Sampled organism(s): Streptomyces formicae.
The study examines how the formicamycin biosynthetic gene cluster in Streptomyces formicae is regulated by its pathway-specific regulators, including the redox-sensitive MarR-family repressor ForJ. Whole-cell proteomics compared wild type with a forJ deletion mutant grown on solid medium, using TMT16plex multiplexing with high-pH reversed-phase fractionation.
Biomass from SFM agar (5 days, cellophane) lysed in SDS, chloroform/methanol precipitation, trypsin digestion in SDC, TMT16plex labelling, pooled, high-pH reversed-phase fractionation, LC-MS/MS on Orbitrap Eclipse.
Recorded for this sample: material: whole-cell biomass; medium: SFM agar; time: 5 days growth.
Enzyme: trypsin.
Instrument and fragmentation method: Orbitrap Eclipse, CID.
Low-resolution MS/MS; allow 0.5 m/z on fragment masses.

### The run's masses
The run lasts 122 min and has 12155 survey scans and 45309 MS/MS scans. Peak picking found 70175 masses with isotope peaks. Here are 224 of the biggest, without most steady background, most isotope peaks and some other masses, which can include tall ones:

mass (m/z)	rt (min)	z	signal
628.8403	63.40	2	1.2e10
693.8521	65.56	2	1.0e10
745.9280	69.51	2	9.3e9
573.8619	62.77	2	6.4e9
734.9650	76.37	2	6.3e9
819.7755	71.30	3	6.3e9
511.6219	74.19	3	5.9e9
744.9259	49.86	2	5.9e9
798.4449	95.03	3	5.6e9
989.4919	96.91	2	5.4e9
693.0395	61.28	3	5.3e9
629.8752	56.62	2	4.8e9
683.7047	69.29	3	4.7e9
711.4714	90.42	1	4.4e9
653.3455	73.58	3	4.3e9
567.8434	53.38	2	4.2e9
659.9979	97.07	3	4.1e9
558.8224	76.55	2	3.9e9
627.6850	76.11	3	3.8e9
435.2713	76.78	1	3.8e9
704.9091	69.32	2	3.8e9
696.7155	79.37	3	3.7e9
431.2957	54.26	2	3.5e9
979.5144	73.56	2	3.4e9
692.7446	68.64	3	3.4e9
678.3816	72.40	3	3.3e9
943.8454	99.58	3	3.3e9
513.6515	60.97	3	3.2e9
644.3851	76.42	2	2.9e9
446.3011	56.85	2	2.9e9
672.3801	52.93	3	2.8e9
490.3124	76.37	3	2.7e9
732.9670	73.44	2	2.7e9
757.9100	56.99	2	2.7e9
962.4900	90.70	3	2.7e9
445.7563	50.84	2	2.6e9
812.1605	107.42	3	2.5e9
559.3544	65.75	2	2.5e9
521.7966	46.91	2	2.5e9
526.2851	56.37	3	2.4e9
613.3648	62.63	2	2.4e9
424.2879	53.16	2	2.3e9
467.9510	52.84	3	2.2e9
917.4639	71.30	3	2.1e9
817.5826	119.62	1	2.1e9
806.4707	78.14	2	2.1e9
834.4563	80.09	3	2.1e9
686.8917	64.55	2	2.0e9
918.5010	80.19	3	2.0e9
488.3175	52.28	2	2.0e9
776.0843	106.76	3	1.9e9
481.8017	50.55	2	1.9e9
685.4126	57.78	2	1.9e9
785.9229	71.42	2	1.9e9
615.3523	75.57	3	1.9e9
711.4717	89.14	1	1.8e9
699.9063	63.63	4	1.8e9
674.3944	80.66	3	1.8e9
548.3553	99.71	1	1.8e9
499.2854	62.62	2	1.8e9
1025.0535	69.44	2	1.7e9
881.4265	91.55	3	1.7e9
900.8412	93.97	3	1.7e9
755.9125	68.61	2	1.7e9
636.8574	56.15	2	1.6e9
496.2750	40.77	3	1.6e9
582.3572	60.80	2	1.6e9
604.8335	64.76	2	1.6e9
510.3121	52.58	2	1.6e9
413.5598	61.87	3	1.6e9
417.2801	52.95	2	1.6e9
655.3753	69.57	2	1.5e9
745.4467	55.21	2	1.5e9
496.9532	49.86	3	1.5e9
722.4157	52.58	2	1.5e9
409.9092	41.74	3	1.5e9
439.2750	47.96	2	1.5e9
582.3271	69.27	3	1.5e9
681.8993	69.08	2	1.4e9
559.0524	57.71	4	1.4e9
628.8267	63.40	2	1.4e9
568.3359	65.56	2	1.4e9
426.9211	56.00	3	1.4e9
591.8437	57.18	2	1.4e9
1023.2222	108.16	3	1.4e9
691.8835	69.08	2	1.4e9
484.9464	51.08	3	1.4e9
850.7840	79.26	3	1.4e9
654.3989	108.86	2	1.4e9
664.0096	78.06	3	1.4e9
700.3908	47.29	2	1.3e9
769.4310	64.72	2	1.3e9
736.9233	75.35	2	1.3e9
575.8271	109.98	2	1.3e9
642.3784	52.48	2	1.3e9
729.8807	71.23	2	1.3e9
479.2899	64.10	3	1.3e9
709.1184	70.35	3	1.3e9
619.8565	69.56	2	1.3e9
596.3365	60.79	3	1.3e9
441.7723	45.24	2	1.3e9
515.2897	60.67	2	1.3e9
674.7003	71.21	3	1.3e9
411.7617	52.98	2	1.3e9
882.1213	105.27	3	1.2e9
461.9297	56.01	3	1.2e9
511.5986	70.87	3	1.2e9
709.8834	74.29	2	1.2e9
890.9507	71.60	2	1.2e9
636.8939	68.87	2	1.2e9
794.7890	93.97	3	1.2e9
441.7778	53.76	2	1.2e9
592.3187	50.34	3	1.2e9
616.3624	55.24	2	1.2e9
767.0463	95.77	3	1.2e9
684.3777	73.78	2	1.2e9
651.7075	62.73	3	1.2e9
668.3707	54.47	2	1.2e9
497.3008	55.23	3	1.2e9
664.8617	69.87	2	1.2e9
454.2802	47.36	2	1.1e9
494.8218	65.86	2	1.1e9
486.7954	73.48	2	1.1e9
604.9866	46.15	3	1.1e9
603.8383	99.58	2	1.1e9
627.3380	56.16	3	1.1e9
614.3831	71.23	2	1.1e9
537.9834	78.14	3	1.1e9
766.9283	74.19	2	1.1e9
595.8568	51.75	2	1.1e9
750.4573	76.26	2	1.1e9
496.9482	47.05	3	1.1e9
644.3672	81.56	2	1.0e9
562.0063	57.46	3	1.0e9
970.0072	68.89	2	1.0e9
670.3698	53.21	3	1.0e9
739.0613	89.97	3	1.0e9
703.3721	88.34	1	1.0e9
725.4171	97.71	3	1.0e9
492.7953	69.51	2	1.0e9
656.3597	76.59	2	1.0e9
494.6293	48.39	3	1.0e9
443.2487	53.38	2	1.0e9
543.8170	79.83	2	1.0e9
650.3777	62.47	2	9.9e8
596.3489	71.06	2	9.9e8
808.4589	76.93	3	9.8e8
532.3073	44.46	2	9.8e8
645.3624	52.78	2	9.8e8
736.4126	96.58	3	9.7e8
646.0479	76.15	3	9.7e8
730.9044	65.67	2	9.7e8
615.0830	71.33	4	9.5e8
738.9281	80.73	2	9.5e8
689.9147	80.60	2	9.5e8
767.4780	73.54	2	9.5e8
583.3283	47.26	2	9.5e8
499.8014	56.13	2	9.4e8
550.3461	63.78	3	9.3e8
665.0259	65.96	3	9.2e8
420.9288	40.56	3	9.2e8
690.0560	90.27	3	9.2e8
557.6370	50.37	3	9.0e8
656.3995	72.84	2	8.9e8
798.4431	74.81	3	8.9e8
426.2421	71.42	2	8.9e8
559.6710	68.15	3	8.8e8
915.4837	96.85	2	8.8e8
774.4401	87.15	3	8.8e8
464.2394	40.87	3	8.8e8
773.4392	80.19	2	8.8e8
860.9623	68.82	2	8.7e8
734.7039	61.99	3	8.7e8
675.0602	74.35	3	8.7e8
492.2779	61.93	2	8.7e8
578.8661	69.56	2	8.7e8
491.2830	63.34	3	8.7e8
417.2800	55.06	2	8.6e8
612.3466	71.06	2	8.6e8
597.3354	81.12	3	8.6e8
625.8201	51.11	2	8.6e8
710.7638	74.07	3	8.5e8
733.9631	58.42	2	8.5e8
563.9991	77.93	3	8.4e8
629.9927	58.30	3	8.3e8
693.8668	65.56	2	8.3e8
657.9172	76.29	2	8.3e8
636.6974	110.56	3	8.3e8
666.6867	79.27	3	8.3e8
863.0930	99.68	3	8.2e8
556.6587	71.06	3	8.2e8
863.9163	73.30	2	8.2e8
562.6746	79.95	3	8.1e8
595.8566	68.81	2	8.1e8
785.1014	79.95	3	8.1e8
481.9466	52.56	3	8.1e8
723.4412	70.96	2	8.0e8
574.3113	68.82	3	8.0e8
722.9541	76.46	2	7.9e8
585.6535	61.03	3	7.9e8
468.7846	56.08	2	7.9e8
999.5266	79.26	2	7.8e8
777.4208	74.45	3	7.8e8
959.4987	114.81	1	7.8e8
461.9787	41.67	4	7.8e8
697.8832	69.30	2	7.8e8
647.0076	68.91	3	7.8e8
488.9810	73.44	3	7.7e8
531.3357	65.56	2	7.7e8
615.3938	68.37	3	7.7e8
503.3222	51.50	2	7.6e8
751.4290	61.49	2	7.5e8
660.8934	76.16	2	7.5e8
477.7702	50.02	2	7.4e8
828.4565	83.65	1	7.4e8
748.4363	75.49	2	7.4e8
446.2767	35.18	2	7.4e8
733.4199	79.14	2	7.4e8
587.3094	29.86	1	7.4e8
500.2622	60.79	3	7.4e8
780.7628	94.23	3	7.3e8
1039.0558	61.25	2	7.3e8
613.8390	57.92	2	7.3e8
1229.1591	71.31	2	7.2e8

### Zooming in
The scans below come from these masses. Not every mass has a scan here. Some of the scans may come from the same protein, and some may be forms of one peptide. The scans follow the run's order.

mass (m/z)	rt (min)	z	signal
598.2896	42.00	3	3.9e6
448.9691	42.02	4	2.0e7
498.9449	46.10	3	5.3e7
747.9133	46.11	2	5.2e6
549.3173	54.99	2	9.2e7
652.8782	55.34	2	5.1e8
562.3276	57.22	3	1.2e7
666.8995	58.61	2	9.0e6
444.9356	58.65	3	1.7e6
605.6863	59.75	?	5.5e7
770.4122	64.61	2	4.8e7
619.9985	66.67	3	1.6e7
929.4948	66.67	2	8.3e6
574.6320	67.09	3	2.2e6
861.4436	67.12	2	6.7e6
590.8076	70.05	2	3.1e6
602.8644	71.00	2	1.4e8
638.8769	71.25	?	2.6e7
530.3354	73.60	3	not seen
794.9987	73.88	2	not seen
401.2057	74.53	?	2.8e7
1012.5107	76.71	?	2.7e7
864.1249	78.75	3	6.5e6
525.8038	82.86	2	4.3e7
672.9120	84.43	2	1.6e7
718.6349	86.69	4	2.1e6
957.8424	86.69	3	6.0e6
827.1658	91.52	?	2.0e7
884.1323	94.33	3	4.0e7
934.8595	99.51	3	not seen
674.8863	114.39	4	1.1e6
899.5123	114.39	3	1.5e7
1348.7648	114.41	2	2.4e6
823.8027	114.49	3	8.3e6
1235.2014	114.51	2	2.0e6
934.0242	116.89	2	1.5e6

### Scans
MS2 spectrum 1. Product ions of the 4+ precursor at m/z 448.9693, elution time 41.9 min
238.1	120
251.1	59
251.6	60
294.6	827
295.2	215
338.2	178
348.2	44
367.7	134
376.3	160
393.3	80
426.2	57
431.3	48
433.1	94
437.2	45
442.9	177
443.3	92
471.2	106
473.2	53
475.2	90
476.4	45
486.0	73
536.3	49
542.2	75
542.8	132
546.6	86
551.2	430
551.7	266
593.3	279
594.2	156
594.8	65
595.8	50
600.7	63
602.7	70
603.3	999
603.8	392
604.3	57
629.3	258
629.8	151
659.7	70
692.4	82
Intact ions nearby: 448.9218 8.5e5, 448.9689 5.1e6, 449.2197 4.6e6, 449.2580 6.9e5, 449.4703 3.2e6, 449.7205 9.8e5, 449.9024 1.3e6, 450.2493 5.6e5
Possible identities:
#1 (+304.21)-AC(+57.02)GVC(+57.02)HTDLHYR, confident, 99%
Interpreted peaks: 338.2: y2; 475.2: y3; 294.6: y4²⁺; 471.2: y7²⁺; 551.2: y8²⁺; 600.7: y9²⁺; 629.3: y10²⁺; 376.3: b1; 536.3: b2; 593.3: b3; 692.4: b4; 603.3: b8²⁺; 659.7: b9²⁺; 542.2: y8-H2O²⁺; 348.2: a1

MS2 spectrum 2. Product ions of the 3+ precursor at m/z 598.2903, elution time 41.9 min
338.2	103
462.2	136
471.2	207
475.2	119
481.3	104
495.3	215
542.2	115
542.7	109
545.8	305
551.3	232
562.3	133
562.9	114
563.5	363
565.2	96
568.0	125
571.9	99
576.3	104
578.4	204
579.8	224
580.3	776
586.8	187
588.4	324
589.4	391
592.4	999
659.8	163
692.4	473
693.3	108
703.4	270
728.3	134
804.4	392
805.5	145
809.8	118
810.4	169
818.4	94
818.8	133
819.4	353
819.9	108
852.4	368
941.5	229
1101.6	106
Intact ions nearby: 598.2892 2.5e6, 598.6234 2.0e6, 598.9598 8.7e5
The same neutral mass as scan 1, in a different charge state and at about the same time. Shared peaks include that scan's b4, b9²⁺, y2, y3, y7²⁺ and y8²⁺.
Possible identities:
#1 (+304.21)-AC(+57.02)GVC(+57.02)HTDLHYR, confident, 99%
Interpreted peaks: 338.2: y2; 475.2: y3; 588.4: y4; 703.4: y5; 804.4: y6; 941.5: y7; 471.2: y7²⁺; 1101.6: y8; 551.3: y8²⁺; 692.4: b4; 852.4: b5; 495.3: b6²⁺; 545.8: b7²⁺; 659.8: b9²⁺; 728.3: b10²⁺; 809.8: b11²⁺; 462.2: y7-H2O²⁺; 542.2: y8-H2O²⁺; 592.4: precursor-H2O³⁺; 693.3: b4 iso1; 805.5: y6 iso1

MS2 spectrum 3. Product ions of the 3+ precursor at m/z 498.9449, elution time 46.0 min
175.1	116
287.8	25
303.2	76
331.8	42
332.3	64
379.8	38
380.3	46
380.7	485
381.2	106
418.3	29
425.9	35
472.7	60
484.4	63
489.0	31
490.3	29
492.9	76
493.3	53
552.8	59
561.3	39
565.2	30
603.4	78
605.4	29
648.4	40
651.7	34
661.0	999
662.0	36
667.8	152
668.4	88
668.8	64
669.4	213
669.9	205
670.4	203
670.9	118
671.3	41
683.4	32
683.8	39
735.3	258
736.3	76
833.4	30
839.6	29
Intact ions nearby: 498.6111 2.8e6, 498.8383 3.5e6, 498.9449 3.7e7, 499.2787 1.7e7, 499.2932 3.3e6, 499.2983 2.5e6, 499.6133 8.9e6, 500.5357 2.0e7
Possible identities:
#1 (+304.21)-IRADSSGLTDR, confident, 99%
Interpreted peaks: 175.1: y1; 561.3: y5; 648.4: y6; 735.3: y7; 425.9: y8²⁺; 418.3: b1; 287.8: b2²⁺; 380.7: b4²⁺; 552.8: b8²⁺; 603.4: b9²⁺; 661.0: b10²⁺; 736.3: y7 iso1

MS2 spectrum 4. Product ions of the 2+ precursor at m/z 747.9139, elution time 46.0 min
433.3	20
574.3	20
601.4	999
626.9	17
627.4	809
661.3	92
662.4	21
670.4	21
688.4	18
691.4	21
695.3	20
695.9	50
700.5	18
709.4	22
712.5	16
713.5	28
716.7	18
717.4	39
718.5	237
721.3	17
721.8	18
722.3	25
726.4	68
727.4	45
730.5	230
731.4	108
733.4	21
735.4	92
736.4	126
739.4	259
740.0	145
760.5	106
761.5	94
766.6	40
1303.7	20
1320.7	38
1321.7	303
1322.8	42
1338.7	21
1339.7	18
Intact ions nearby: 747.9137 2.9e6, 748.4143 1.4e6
Possible identities:
#1 (+304.21)-IRADSSGLTDR, doubtful, 35%
#2 something unlisted, leaning, 65%
Interpreted peaks: 735.4: y7; 574.3: b2; 760.5: b4; 1320.7: b10; 661.3: b10²⁺; 717.4: y7-H2O; 718.5: y7-NH3; 627.4: b3-H2O; 1303.7: b10-NH3

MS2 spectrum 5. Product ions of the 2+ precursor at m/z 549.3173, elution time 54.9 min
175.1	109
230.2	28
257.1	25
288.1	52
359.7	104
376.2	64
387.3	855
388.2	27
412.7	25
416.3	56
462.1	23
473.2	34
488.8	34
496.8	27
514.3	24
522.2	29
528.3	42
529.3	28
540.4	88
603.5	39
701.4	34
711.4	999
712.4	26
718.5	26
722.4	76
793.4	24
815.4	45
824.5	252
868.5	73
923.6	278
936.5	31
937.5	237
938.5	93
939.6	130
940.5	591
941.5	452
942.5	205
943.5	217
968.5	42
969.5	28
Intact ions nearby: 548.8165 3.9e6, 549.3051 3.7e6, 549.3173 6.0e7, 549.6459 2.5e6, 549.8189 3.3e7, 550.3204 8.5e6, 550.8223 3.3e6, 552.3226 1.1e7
Possible identities:
#1 (+304.21)-AGYDIVR, fairly confident, 95%
Interpreted peaks: 175.1: y1; 387.3: y3; 722.4: y6; 376.2: b1; 711.4: b4; 824.5: b5; 923.6: b6; 257.1: y2-NH3; 540.4: precursor-H2O²⁺; 388.2: y3 iso1; 712.4: b4 iso1

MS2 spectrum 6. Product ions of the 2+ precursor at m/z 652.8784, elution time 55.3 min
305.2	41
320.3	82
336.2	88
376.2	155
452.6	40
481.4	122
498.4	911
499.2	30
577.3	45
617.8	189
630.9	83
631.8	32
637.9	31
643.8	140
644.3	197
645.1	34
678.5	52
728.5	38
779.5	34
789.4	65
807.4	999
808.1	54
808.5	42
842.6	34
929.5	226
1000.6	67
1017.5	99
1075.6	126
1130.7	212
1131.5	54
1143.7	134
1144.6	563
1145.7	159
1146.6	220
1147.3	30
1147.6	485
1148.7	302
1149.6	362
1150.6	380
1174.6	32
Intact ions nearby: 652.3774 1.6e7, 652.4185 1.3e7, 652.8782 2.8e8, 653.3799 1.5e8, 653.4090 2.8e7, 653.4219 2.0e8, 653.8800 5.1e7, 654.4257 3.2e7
Possible identities:
#1 (+304.21)-ASNTEPLLR, confident, 99%
Interpreted peaks: 498.4: y4; 728.5: y6; 842.6: y7; 929.5: y8; 376.2: b1; 577.3: b3; 678.5: b4; 807.4: b5; 1017.5: b7; 1130.7: b8; 481.4: y4-NH3; 305.2: y5-H2O²⁺; 789.4: b5-H2O; 1000.6: b7-NH3; 643.8: precursor-H2O²⁺; 499.2: y4 iso1; 1131.5: b8 iso1

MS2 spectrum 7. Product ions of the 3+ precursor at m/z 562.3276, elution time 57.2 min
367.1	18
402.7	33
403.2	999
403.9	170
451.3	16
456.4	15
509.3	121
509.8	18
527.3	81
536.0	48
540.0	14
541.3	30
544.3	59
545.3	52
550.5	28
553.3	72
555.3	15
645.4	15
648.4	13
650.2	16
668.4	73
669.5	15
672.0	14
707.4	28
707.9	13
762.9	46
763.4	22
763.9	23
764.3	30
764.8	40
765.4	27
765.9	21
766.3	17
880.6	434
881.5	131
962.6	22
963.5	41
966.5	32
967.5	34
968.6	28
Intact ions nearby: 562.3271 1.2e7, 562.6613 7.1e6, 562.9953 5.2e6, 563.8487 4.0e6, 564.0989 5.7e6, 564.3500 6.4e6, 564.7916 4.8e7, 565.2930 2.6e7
Possible identities:
#1 (+304.21)-QRTDPDLVLAPR, confident, 99%
Interpreted peaks: 668.4: y6; 880.6: y8; 403.2: b4²⁺; 509.3: b6²⁺; 707.4: b10²⁺; 669.5: y6 iso1; 881.5: y8 iso1

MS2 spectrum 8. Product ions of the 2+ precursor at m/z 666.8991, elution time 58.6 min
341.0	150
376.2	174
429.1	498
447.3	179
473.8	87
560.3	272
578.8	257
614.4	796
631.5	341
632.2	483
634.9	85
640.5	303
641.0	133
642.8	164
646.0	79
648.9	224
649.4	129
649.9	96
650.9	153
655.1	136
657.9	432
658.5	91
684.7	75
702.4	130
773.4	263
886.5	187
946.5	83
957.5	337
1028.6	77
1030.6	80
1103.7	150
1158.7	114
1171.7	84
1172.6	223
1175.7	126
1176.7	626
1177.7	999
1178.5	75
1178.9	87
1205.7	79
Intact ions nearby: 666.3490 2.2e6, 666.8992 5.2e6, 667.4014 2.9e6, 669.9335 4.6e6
Possible identities:
#1 (+304.21)-AAIAGASLAGAR, confident, 99%
Interpreted peaks: 702.4: y8; 773.4: y9; 886.5: y10; 957.5: y11; 376.2: b1; 447.3: b2; 560.3: b3; 631.5: b4; 1030.6: b9; 1158.7: b11; 657.9: precursor-H2O²⁺

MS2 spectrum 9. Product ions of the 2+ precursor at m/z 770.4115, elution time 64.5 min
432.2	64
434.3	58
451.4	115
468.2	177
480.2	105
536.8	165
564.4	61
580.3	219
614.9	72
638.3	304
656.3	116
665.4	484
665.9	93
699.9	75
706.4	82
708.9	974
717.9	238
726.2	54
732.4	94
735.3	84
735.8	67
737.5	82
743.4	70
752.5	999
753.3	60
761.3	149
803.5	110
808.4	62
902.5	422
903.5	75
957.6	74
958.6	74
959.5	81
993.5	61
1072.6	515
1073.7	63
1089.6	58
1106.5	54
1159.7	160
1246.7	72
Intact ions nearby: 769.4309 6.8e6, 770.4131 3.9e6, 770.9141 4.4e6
Possible identities:
#1 (+304.21)-EIGQAVGLSSTSS, confident, 99%
Interpreted peaks: 468.2: y5; 638.3: y7; 737.5: y8; 808.4: y9; 993.5: y11; 1106.5: y12; 434.3: b1; 732.4: b4; 803.5: b5; 902.5: b6; 959.5: b7; 1072.6: b8; 1159.7: b9; 1246.7: b10; 1089.6: y12-NH3; 761.3: precursor-H2O²⁺; 903.5: b6 iso1; 1073.7: b8 iso1

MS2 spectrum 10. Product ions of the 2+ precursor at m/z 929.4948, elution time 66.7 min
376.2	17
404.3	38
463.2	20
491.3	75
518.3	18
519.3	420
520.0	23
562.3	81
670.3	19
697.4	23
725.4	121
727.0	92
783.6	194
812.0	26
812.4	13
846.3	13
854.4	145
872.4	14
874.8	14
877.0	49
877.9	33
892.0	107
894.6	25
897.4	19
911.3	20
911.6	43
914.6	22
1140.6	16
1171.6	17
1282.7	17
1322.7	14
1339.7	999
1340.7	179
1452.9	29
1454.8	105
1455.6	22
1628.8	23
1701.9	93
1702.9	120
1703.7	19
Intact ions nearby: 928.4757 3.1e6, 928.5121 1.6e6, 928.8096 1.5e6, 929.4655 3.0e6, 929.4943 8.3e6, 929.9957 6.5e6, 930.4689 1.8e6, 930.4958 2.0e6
Possible identities:
#1 (+304.21)-VDPAARPEAAGLIGC(+57.02)G, confident, 99%
Interpreted peaks: 1171.6: y12; 1339.7: y14; 1454.8: y15; 404.3: b1; 914.6: b6; 1282.7: b10; 1452.9: b12; 727.0: b12²⁺; 783.6: b13²⁺; 812.0: b14²⁺; 892.0: b15²⁺; 491.3: a2; 519.3: y5 or b2; 1340.7: y14 iso1; 1455.6: y15 iso1

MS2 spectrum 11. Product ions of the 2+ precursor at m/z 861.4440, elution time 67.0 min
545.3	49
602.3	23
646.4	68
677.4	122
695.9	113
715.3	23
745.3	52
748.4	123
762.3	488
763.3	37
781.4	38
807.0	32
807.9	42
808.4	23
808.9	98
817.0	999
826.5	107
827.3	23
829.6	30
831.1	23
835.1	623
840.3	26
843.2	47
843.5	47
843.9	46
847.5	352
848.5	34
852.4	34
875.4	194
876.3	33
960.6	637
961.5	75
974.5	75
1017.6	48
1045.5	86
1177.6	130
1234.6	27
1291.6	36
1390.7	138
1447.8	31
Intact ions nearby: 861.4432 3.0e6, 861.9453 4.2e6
Possible identities:
#1 (+304.21)-GDTVAVIGC(+57.02)GGVGNAA, confident, 99%
Interpreted peaks: 545.3: y7; 762.3: y9; 875.4: y10; 974.5: y11; 1045.5: y12; 677.4: b4; 748.4: b5; 847.5: b6; 960.6: b7; 1017.6: b8; 1177.6: b9; 1234.6: b10; 1291.6: b11; 1390.7: b12; 1447.8: b13; 745.3: y9-NH3; 829.6: b6-H2O; 852.4: precursor-H2O²⁺; 763.3: y9 iso1; 848.5: b6 iso1; 876.3: y10 iso1; 961.5: b7 iso1

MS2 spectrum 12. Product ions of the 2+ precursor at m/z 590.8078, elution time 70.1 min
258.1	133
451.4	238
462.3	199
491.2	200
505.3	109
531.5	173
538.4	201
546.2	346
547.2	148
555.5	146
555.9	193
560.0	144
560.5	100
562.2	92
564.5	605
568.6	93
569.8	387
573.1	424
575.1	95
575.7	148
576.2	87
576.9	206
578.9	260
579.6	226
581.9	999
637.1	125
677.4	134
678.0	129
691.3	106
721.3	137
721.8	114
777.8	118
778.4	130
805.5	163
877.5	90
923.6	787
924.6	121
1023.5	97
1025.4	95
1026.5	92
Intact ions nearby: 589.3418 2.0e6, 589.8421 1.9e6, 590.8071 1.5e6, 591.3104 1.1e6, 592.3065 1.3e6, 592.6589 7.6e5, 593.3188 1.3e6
Possible identities: no reliable match

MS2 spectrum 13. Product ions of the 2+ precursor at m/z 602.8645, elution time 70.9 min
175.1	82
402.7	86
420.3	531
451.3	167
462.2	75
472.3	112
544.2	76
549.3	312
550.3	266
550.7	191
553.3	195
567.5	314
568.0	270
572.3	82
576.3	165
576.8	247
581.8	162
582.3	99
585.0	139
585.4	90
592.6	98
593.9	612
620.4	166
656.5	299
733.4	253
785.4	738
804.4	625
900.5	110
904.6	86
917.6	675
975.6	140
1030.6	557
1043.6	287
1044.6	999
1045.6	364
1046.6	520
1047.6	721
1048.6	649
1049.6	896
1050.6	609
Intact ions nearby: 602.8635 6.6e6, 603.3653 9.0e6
Possible identities:
#1 (+304.21)-DEALAIIR, fairly confident, 90%
#2 (+304.21)-DEALAILR, doubtful, 10%
Interpreted peaks, assuming the first: 175.1: y1; 472.3: y4; 585.4: y5; 656.5: y6; 785.4: y7; 420.3: b1; 549.3: b2; 620.4: b3; 733.4: b4; 804.4: b5; 917.6: b6; 1030.6: b7; 593.9: precursor-H2O²⁺

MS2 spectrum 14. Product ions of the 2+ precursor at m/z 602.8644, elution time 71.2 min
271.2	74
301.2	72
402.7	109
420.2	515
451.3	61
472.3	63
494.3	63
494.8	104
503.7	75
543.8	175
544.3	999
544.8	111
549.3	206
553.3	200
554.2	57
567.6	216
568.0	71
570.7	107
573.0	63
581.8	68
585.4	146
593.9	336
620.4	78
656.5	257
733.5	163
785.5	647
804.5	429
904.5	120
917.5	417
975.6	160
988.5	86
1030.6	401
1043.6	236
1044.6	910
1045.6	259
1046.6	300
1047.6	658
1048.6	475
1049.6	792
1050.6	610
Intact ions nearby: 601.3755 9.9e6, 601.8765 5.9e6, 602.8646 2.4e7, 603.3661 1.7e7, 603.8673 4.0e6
Same precursor as scan 13 and at about the same time. Shared peaks include that scan's b4, b5, b6, b7, y4, y5, y6 and y7.
Possible identities:
#1 (+304.21)-DEALAIIR, fairly confident, 90%
#2 (+304.21)-DEALAILR, doubtful, 10%
Interpreted peaks, assuming the first: 472.3: y4; 585.4: y5; 656.5: y6; 785.5: y7; 420.2: b1; 549.3: b2; 620.4: b3; 733.5: b4; 804.5: b5; 917.5: b6; 1030.6: b7; 271.2: y2-NH3; 593.9: precursor-H2O²⁺

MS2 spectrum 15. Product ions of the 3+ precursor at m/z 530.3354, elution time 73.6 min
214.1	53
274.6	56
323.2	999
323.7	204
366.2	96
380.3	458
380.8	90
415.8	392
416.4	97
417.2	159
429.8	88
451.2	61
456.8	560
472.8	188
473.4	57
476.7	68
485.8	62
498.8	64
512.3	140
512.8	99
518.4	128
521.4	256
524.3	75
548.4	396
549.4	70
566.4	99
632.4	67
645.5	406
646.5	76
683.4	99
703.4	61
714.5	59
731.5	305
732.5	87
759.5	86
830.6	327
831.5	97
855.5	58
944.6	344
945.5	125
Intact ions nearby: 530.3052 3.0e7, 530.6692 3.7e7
Possible identities:
#1 (+304.21)-LDVVVNPPK(+304.21), confident, 99%
Interpreted peaks: 451.2: y1; 548.4: y2; 274.6: y2²⁺; 645.5: y3; 323.2: y3²⁺; 759.5: y4; 380.3: y4²⁺; 429.8: y5²⁺; 632.4: b3; 731.5: b4; 366.2: b4²⁺; 830.6: b5; 415.8: b5²⁺; 944.6: b6; 472.8: b6²⁺; 521.4: b7²⁺; 512.3: b7-H2O²⁺; 524.3: precursor-H2O³⁺; 549.4: y2 iso1; 646.5: y3 iso1; 732.5: b4 iso1; 831.5: b5 iso1; 945.5: b6 iso1

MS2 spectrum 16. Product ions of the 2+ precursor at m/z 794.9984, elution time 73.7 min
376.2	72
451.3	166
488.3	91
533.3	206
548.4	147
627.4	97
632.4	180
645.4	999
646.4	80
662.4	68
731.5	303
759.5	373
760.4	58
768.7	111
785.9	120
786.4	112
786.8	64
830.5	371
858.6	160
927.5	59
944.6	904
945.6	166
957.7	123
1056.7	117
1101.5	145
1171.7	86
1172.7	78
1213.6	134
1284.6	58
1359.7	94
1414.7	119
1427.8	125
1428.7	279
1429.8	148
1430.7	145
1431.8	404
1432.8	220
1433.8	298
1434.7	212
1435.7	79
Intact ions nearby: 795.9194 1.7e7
Same neutral mass as scan 15, at another charge and at about the same time. Shared peaks include scan 15's b3, b4, b5, b6, y1, y2, y3 and y4.
Possible identities:
#1 (+304.21)-LDVVVNPPK(+304.21), confident, 99%
Interpreted peaks: 451.3: y1; 548.4: y2; 645.4: y3; 759.5: y4; 858.6: y5; 957.7: y6; 1056.7: y7; 1171.7: y8; 533.3: b2; 632.4: b3; 731.5: b4; 830.5: b5; 944.6: b6; 627.4: y3-H2O; 927.5: b6-NH3; 785.9: precursor-H2O²⁺; 646.4: y3 iso1; 760.4: y4 iso1; 945.6: b6 iso1; 1172.7: y8 iso1

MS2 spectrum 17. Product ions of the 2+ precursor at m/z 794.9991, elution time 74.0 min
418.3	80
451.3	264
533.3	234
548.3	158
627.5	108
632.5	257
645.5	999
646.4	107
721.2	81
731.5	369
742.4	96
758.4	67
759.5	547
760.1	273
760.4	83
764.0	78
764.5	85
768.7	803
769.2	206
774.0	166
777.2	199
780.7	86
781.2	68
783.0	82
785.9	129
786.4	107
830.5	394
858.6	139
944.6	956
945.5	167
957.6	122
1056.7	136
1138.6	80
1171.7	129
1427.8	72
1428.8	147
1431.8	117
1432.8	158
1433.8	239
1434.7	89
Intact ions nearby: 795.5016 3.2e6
The same neutral mass as scan 15, in a different charge state and at about the same time. Shared peaks include that scan's b3, b4, b5, b6, y1, y2, y3 and y4.
Possible identities:
#1 (+304.21)-LDVVVNPPK(+304.21), confident, 99%
Interpreted peaks: 451.3: y1; 548.3: y2; 645.5: y3; 759.5: y4; 858.6: y5; 957.6: y6; 1056.7: y7; 1171.7: y8; 418.3: b1; 533.3: b2; 632.5: b3; 731.5: b4; 830.5: b5; 944.6: b6; 1138.6: b8; 627.5: y3-H2O; 742.4: y4-NH3; 785.9: precursor-H2O²⁺; 646.4: y3 iso1; 945.5: b6 iso1

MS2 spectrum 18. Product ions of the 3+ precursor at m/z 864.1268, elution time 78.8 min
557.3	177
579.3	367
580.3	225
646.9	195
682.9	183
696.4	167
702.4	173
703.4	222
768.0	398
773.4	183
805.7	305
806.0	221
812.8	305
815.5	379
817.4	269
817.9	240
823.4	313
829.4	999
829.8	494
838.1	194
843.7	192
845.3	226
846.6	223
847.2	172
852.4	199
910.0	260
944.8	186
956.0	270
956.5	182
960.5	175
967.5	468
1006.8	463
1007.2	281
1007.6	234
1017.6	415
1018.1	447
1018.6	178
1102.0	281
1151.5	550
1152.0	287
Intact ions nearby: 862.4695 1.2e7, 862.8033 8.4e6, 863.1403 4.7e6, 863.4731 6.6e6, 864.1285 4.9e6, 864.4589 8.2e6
Possible identities:
#1 (+304.21)-GDTVAVIGC(+57.02)GGVGN(+0.98)AAIAGASLAGAR, doubtful, 20%
#2 (+304.21)-GDTVAVIGC(+57.02)GGVGNAAIAGASLAGAR isolated at M+1, doubtful, 15%
#3 something unlisted, leaning, 65%
Interpreted peaks, assuming the first: 702.4: y8; 773.4: y9; 1007.2: y23²⁺; 960.5: b7; 1017.6: b8; 817.4: b15²⁺; 910.0: b17²⁺; 557.3: y6-NH3; 829.4: b6-H2O

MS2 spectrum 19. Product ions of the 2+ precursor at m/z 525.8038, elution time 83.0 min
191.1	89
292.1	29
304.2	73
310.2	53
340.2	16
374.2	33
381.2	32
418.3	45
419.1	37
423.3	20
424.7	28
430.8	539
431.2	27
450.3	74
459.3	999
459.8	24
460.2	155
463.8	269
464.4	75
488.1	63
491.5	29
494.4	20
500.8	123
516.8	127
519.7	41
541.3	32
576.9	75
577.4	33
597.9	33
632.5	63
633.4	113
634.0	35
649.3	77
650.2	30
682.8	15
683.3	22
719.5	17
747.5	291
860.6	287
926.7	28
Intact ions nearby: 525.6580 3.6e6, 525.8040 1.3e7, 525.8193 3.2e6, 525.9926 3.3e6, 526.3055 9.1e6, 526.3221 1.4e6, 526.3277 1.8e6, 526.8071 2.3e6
Possible identities:
#1 (+304.21)-ITLDLGD, confident, 99%
Interpreted peaks: 191.1: y2; 304.2: y3; 633.4: y6; 418.3: b1; 632.5: b3; 747.5: b4; 860.6: b5; 491.5: a2; 516.8: precursor-H2O²⁺

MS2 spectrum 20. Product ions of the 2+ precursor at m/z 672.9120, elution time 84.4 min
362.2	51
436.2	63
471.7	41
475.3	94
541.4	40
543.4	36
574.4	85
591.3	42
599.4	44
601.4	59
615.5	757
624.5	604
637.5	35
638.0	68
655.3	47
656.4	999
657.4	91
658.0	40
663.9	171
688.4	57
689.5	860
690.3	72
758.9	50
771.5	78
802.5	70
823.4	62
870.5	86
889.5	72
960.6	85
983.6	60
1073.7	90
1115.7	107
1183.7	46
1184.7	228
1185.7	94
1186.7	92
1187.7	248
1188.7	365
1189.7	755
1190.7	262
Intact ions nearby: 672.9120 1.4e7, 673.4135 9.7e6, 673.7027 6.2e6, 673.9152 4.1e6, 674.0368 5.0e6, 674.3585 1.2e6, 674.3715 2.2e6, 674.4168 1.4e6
Possible identities:
#1 (+304.21)-GLVDLSAIRP, confident, 99%
Interpreted peaks: 543.4: y5; 656.4: y6; 771.5: y7; 870.5: y8; 983.6: y9; 362.2: b1; 475.3: b2; 574.4: b3; 689.5: b4; 802.5: b5; 889.5: b6; 960.6: b7; 1073.7: b8; 615.5: b9²⁺; 663.9: precursor-H2O²⁺; 657.4: y6 iso1; 690.3: b4 iso1

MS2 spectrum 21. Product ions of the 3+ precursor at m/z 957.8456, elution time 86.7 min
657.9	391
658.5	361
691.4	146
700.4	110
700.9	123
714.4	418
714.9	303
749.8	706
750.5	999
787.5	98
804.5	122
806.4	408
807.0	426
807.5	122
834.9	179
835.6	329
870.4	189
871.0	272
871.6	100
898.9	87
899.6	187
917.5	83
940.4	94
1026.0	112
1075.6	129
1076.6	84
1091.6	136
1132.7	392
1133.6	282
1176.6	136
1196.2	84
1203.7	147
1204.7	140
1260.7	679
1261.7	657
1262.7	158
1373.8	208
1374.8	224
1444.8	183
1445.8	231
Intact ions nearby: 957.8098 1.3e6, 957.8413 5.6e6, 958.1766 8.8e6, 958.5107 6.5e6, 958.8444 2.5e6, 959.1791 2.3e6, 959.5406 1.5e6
Possible identities:
#1 (+304.21)-IAAVGAHC(+57.02)DDIAIGAGGTLLTAC(+57.02)LAR, fairly confident, 90%
Interpreted peaks: 691.4: y6; 804.5: y7; 917.5: y8; 1075.6: y10; 1132.7: y11; 1203.7: y12; 1260.7: y13; 1373.8: y14; 1444.8: y15; 787.5: b6; 657.9: b10²⁺; 714.4: b11²⁺; 749.8: b12²⁺; 806.4: b13²⁺; 834.9: b14²⁺; 870.4: b15²⁺; 898.9: b16²⁺; 1076.6: y10 iso1; 1133.6: y11 iso1; 1204.7: y12 iso1; 1261.7: y13 iso1; 1374.8: y14 iso1

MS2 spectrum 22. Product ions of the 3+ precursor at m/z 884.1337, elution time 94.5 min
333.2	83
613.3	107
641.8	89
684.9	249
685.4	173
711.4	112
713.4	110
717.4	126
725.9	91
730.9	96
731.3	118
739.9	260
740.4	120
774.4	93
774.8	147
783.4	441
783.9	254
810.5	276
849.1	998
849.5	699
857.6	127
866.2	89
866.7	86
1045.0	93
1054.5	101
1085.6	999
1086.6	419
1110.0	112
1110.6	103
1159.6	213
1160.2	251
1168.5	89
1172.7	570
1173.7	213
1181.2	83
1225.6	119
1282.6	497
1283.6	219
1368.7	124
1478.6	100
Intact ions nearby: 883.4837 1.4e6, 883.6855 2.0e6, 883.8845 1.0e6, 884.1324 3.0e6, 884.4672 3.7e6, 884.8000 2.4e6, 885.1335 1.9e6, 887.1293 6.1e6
Possible identities:
#1 (+304.21)-C(+57.02)FVVDENGGPVSPSAITALVASR, fairly confident, 90%
Interpreted peaks: 333.2: y3; 717.4: y7; 1085.6: y11; 1172.7: y12; 1368.7: y14; 684.9: y14²⁺; 713.4: y15²⁺; 711.4: b3; 810.5: b4; 1054.5: b6; 1168.5: b7; 1225.6: b8; 613.3: b8²⁺; 1282.6: b9; 641.8: b9²⁺; 1478.6: b11; 739.9: b11²⁺; 783.4: b12²⁺; 1110.0: b19²⁺; 1159.6: b20²⁺; 730.9: b11-H2O²⁺; 774.4: b12-H2O²⁺; 866.7: b14-H2O²⁺; 1045.0: b18-H2O²⁺ or b18-NH3²⁺; 1086.6: y11 iso1; 1173.7: y12 iso1; 1283.6: b9 iso1

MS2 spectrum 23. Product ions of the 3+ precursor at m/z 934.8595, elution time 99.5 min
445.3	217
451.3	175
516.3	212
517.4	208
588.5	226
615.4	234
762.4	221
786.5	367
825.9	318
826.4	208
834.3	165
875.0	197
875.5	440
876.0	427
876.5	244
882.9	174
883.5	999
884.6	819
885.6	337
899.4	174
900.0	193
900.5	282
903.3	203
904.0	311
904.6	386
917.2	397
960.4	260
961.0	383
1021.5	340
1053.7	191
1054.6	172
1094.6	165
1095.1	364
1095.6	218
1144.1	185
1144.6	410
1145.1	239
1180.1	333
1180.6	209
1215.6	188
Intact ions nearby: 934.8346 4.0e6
Possible identities:
#1 (+304.21)-ELTGGFGVDVAIDAVGIPATYK(+304.21) isolated at M+1, fairly confident, 90%
Interpreted peaks: 451.3: y1; 786.5: y4; 883.5: y5; 1053.7: y7; 762.4: b5; 1180.6: b9; 825.9: b14²⁺; 875.0: b15²⁺; 904.0: b16²⁺; 960.4: b17²⁺; 1095.1: b20²⁺

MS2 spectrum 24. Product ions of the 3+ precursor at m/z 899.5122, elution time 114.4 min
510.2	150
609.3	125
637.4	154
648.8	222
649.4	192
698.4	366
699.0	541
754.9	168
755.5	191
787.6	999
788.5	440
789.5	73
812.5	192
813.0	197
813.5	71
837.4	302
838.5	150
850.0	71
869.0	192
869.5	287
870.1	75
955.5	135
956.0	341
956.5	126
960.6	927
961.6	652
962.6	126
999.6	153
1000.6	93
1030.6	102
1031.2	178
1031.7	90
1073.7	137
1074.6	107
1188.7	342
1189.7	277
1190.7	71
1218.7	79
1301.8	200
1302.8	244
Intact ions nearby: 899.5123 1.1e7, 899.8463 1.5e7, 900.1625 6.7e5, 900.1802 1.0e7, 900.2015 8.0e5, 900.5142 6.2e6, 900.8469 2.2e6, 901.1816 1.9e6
Possible identities:
#1 (+304.21)-VQVGVPDPEAVIDLPLIDLFSR, fairly confident, 90%
Interpreted peaks: 637.4: y5; 960.6: y8; 1073.7: y9; 1188.7: y10; 1301.8: y11; 850.0: y15²⁺; 956.0: y17²⁺; 787.6: b5; 999.6: b7; 698.4: b11²⁺; 754.9: b12²⁺; 812.5: b13²⁺; 869.0: b14²⁺; 1030.6: b17²⁺; 1218.7: b20²⁺; 788.5: b5 iso1; 961.6: y8 iso1; 1000.6: b7 iso1; 1074.6: y9 iso1; 1189.7: y10 iso1

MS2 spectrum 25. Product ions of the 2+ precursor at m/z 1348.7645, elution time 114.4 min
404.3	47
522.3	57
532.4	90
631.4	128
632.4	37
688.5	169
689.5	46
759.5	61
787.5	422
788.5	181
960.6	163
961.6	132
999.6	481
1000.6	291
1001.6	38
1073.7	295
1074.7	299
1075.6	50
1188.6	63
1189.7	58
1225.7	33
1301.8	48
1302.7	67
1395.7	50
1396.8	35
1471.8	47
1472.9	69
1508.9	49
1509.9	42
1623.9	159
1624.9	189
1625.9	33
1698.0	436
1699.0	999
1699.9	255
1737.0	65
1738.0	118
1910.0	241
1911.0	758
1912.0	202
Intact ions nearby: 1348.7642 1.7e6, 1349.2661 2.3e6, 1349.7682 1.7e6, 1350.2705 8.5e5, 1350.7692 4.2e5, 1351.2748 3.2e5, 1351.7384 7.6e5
The same neutral mass as scan 24, in a different charge state and at about the same time. The peaks in common include scan 24's b5, b7, y8, y9, y10 and y11.
Possible identities:
#1 (+304.21)-VQVGVPDPEAVIDLPLIDLFSR, confident, 99%
Interpreted peaks: 522.3: y4; 960.6: y8; 1073.7: y9; 1188.6: y10; 1301.8: y11; 1471.8: y13; 1698.0: y15; 1910.0: y17; 404.3: b1; 532.4: b2; 631.4: b3; 688.5: b4; 787.5: b5; 999.6: b7; 1225.7: b9; 1395.7: b11; 1508.9: b12; 1623.9: b13; 1737.0: b14; 759.5: a5; 632.4: b3 iso1; 689.5: b4 iso1; 788.5: b5 iso1; 1000.6: b7 iso1; 1189.7: y10 iso1; 1396.8: b11 iso1; 1509.9: b12 iso1; 1624.9: b13 iso1

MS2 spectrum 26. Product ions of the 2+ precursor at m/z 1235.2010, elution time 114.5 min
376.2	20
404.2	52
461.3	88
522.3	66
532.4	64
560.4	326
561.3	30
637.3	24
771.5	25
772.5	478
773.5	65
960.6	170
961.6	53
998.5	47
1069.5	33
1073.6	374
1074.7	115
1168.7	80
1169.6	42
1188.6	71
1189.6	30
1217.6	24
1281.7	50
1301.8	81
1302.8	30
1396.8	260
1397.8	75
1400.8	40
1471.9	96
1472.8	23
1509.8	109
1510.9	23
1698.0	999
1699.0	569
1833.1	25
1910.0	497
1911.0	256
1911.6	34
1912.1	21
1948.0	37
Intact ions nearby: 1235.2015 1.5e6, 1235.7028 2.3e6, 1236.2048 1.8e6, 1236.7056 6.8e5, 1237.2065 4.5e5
Against scan 25, the neutral mass is about 227.13 Da lighter. Recurring here: scan 25's y4, y8, y9, y10, y11, y13, y15 and y17. Moved by the same mass: scan 25's b4 to 461.3 (b2 here), b5 to 560.4 (b3 here), b7 to 772.5 (b5 here), b9 to 998.5 (b7 here), b11 to 1168.7 (b9 here).
Possible identities:
#1 (+304.21)-VGVPDPEAVIDLPLIDLFSR, confident, 99%
Interpreted peaks: 522.3: y4; 637.3: y5; 960.6: y8; 1073.6: y9; 1188.6: y10; 1301.8: y11; 1400.8: y12; 1471.9: y13; 1698.0: y15; 1910.0: y17; 404.2: b1; 461.3: b2; 560.4: b3; 772.5: b5; 998.5: b7; 1069.5: b8; 1168.7: b9; 1281.7: b10; 1396.8: b11; 1509.8: b12; 1833.1: b15; 1948.0: b16; 376.2: a1; 532.4: a3; 561.3: b3 iso1; 773.5: b5 iso1; 961.6: y8 iso1; 1074.7: y9 iso1; 1169.6: b9 iso1; 1189.6: y10 iso1; 1302.8: y11 iso1; 1397.8: b11 iso1; 1472.8: y13 iso1; 1510.9: b12 iso1; 1699.0: y15 iso1; 1911.0: y17 iso1

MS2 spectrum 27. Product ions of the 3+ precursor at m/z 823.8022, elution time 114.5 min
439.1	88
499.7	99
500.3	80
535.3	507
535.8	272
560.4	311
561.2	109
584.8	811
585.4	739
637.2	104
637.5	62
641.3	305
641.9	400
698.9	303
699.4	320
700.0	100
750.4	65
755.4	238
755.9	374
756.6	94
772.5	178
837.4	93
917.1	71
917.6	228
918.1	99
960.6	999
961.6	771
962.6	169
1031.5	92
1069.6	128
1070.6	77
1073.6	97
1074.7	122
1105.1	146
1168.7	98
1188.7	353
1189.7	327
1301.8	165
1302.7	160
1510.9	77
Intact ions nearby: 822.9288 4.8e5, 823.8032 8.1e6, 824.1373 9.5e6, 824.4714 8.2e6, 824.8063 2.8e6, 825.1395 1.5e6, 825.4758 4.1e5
The same neutral mass as scan 26, at another charge and at about the same time. The peaks in common include scan 26's b5, b8, b9, y5, y8, y9, y10 and y11.
Possible identities:
#1 (+304.21)-VGVPDPEAVIDLPLIDLFSR, fairly confident, 90%
Interpreted peaks: 637.2: y5; 750.4: y6; 960.6: y8; 1073.6: y9; 1188.7: y10; 1301.8: y11; 560.4: b3; 772.5: b5; 499.7: b7²⁺; 1069.6: b8; 535.3: b8²⁺; 1168.7: b9; 584.8: b9²⁺; 641.9: b10²⁺; 698.9: b11²⁺; 755.4: b12²⁺; 917.1: b15²⁺; 1031.5: b17²⁺; 561.2: b3 iso1; 961.6: y8 iso1; 1070.6: b8 iso1; 1189.7: y10 iso1; 1302.7: y11 iso1

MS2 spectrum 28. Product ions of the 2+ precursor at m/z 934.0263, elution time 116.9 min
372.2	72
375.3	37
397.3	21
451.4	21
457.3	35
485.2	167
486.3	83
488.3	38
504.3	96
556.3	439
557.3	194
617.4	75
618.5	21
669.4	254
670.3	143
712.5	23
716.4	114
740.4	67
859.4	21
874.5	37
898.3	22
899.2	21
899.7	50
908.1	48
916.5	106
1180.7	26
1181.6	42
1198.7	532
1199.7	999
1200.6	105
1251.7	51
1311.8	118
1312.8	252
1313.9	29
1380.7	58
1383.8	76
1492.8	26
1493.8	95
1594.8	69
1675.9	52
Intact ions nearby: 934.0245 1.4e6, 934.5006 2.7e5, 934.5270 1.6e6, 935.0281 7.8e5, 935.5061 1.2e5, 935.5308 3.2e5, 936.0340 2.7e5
Possible identities: unidentified

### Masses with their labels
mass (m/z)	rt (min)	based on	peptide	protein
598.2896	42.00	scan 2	(+304.21)-AC(+57.02)GVC(+57.02)HTDLHYR	Formaldehyde dehydrogenase MscR, NAD/mycothiol-dependent / S-nitrosomycothiol reductase MscR (A0A291Q3T2)
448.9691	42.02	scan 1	(+304.21)-AC(+57.02)GVC(+57.02)HTDLHYR	Formaldehyde dehydrogenase MscR, NAD/mycothiol-dependent / S-nitrosomycothiol reductase MscR (A0A291Q3T2)
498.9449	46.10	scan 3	(+304.21)-IRADSSGLTDR	lexA
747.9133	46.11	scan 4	(+304.21)-IRADSSGLTDR (only a guess)	lexA, if the peptide is right
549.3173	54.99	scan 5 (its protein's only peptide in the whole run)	(+304.21)-AGYDIVR	Methyltransferase type 11 domain-containing protein (A0A291Q9R9) (rests on one peptide)
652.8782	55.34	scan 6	(+304.21)-ASNTEPLLR	Phosphomannomutase (A0A291Q924)
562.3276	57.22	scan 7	(+304.21)-QRTDPDLVLAPR	PIG-L family deacetylase (A0A291Q0R6)
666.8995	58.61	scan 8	(+304.21)-AAIAGASLAGAR	Formaldehyde dehydrogenase MscR, NAD/mycothiol-dependent / S-nitrosomycothiol reductase MscR (A0A291Q3T2)
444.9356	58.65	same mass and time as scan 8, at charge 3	(+304.21)-AAIAGASLAGAR	Formaldehyde dehydrogenase MscR, NAD/mycothiol-dependent / S-nitrosomycothiol reductase MscR (A0A291Q3T2)
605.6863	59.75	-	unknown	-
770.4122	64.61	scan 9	(+304.21)-EIGQAVGLSSTSS	lexA
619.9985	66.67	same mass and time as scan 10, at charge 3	(+304.21)-VDPAARPEAAGLIGC(+57.02)G	Formaldehyde dehydrogenase MscR, NAD/mycothiol-dependent / S-nitrosomycothiol reductase MscR (A0A291Q3T2)
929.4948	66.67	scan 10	(+304.21)-VDPAARPEAAGLIGC(+57.02)G	Formaldehyde dehydrogenase MscR, NAD/mycothiol-dependent / S-nitrosomycothiol reductase MscR (A0A291Q3T2)
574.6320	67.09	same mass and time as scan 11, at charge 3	(+304.21)-GDTVAVIGC(+57.02)GGVGNAA	Formaldehyde dehydrogenase MscR, NAD/mycothiol-dependent / S-nitrosomycothiol reductase MscR (A0A291Q3T2)
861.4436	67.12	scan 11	(+304.21)-GDTVAVIGC(+57.02)GGVGNAA	Formaldehyde dehydrogenase MscR, NAD/mycothiol-dependent / S-nitrosomycothiol reductase MscR (A0A291Q3T2)
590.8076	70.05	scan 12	unknown	-
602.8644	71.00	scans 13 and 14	(+304.21)-DEALAIIR	Phosphomannomutase (A0A291Q924)
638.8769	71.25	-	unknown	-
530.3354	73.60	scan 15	(+304.21)-LDVVVNPPK(+304.21)	Organic hydroperoxide resistance protein (A0A291Q7C5)
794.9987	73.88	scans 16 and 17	(+304.21)-LDVVVNPPK(+304.21)	Organic hydroperoxide resistance protein (A0A291Q7C5)
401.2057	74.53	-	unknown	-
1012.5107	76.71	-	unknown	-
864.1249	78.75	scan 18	(+304.21)-GDTVAVIGC(+57.02)GGVGN(+0.98)AAIAGASLAGAR (only a guess)	Formaldehyde dehydrogenase MscR, NAD/mycothiol-dependent / S-nitrosomycothiol reductase MscR (A0A291Q3T2), if the peptide is right
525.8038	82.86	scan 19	(+304.21)-ITLDLGD	PIG-L family deacetylase (A0A291Q0R6)
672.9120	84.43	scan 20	(+304.21)-GLVDLSAIRP	Phosphomannomutase (A0A291Q924)
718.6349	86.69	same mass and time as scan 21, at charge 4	(+304.21)-IAAVGAHC(+57.02)DDIAIGAGGTLLTAC(+57.02)LAR	PIG-L family deacetylase (A0A291Q0R6)
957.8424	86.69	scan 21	(+304.21)-IAAVGAHC(+57.02)DDIAIGAGGTLLTAC(+57.02)LAR	PIG-L family deacetylase (A0A291Q0R6)
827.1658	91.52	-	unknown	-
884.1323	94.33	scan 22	(+304.21)-C(+57.02)FVVDENGGPVSPSAITALVASR	Phosphomannomutase (A0A291Q924)
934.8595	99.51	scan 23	(+304.21)-ELTGGFGVDVAIDAVGIPATYK(+304.21) isolated at M+1	Formaldehyde dehydrogenase MscR, NAD/mycothiol-dependent / S-nitrosomycothiol reductase MscR (A0A291Q3T2)
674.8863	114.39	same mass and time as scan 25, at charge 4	(+304.21)-VQVGVPDPEAVIDLPLIDLFSR	Formaldehyde dehydrogenase MscR, NAD/mycothiol-dependent / S-nitrosomycothiol reductase MscR (A0A291Q3T2)
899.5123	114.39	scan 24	(+304.21)-VQVGVPDPEAVIDLPLIDLFSR	Formaldehyde dehydrogenase MscR, NAD/mycothiol-dependent / S-nitrosomycothiol reductase MscR (A0A291Q3T2)
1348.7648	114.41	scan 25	(+304.21)-VQVGVPDPEAVIDLPLIDLFSR	Formaldehyde dehydrogenase MscR, NAD/mycothiol-dependent / S-nitrosomycothiol reductase MscR (A0A291Q3T2)
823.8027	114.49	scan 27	(+304.21)-VGVPDPEAVIDLPLIDLFSR	Formaldehyde dehydrogenase MscR, NAD/mycothiol-dependent / S-nitrosomycothiol reductase MscR (A0A291Q3T2)
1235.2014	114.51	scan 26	(+304.21)-VGVPDPEAVIDLPLIDLFSR	Formaldehyde dehydrogenase MscR, NAD/mycothiol-dependent / S-nitrosomycothiol reductase MscR (A0A291Q3T2)
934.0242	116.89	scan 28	unknown	-

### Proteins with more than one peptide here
- Scans 1, 2, 8, 10, 11, 23, 24, 25, 26 and 27: 7 peptides of Formaldehyde dehydrogenase MscR, NAD/mycothiol-dependent / S-nitrosomycothiol reductase MscR (KY5_1139, A0A291Q3T2). These scans cover residues 38-49, 148-163, 180-205, 242-263 and 276-297 of its 361 residues. Scan 18 may belong here too.
- Scans 3 and 9: 2 peptides of LexA repressor (lexA, A0A291QGV6). These scans cover residues 49-59 and 82-94 of its 261 residues. Scan 4 may belong here too.
- Scans 6, 13, 14, 20 and 22: 4 peptides of Phosphomannomutase (KY5_3193c, A0A291Q924). These scans cover residues 164-173, 249-271, 422-430 and 446-453 of its 454 residues.
- Scans 7, 19 and 21: 3 peptides of PIG-L family deacetylase (KY5_0154c, A0A291Q0R6). These scans cover residues 12-37, 99-110 and 209-215 of its 215 residues.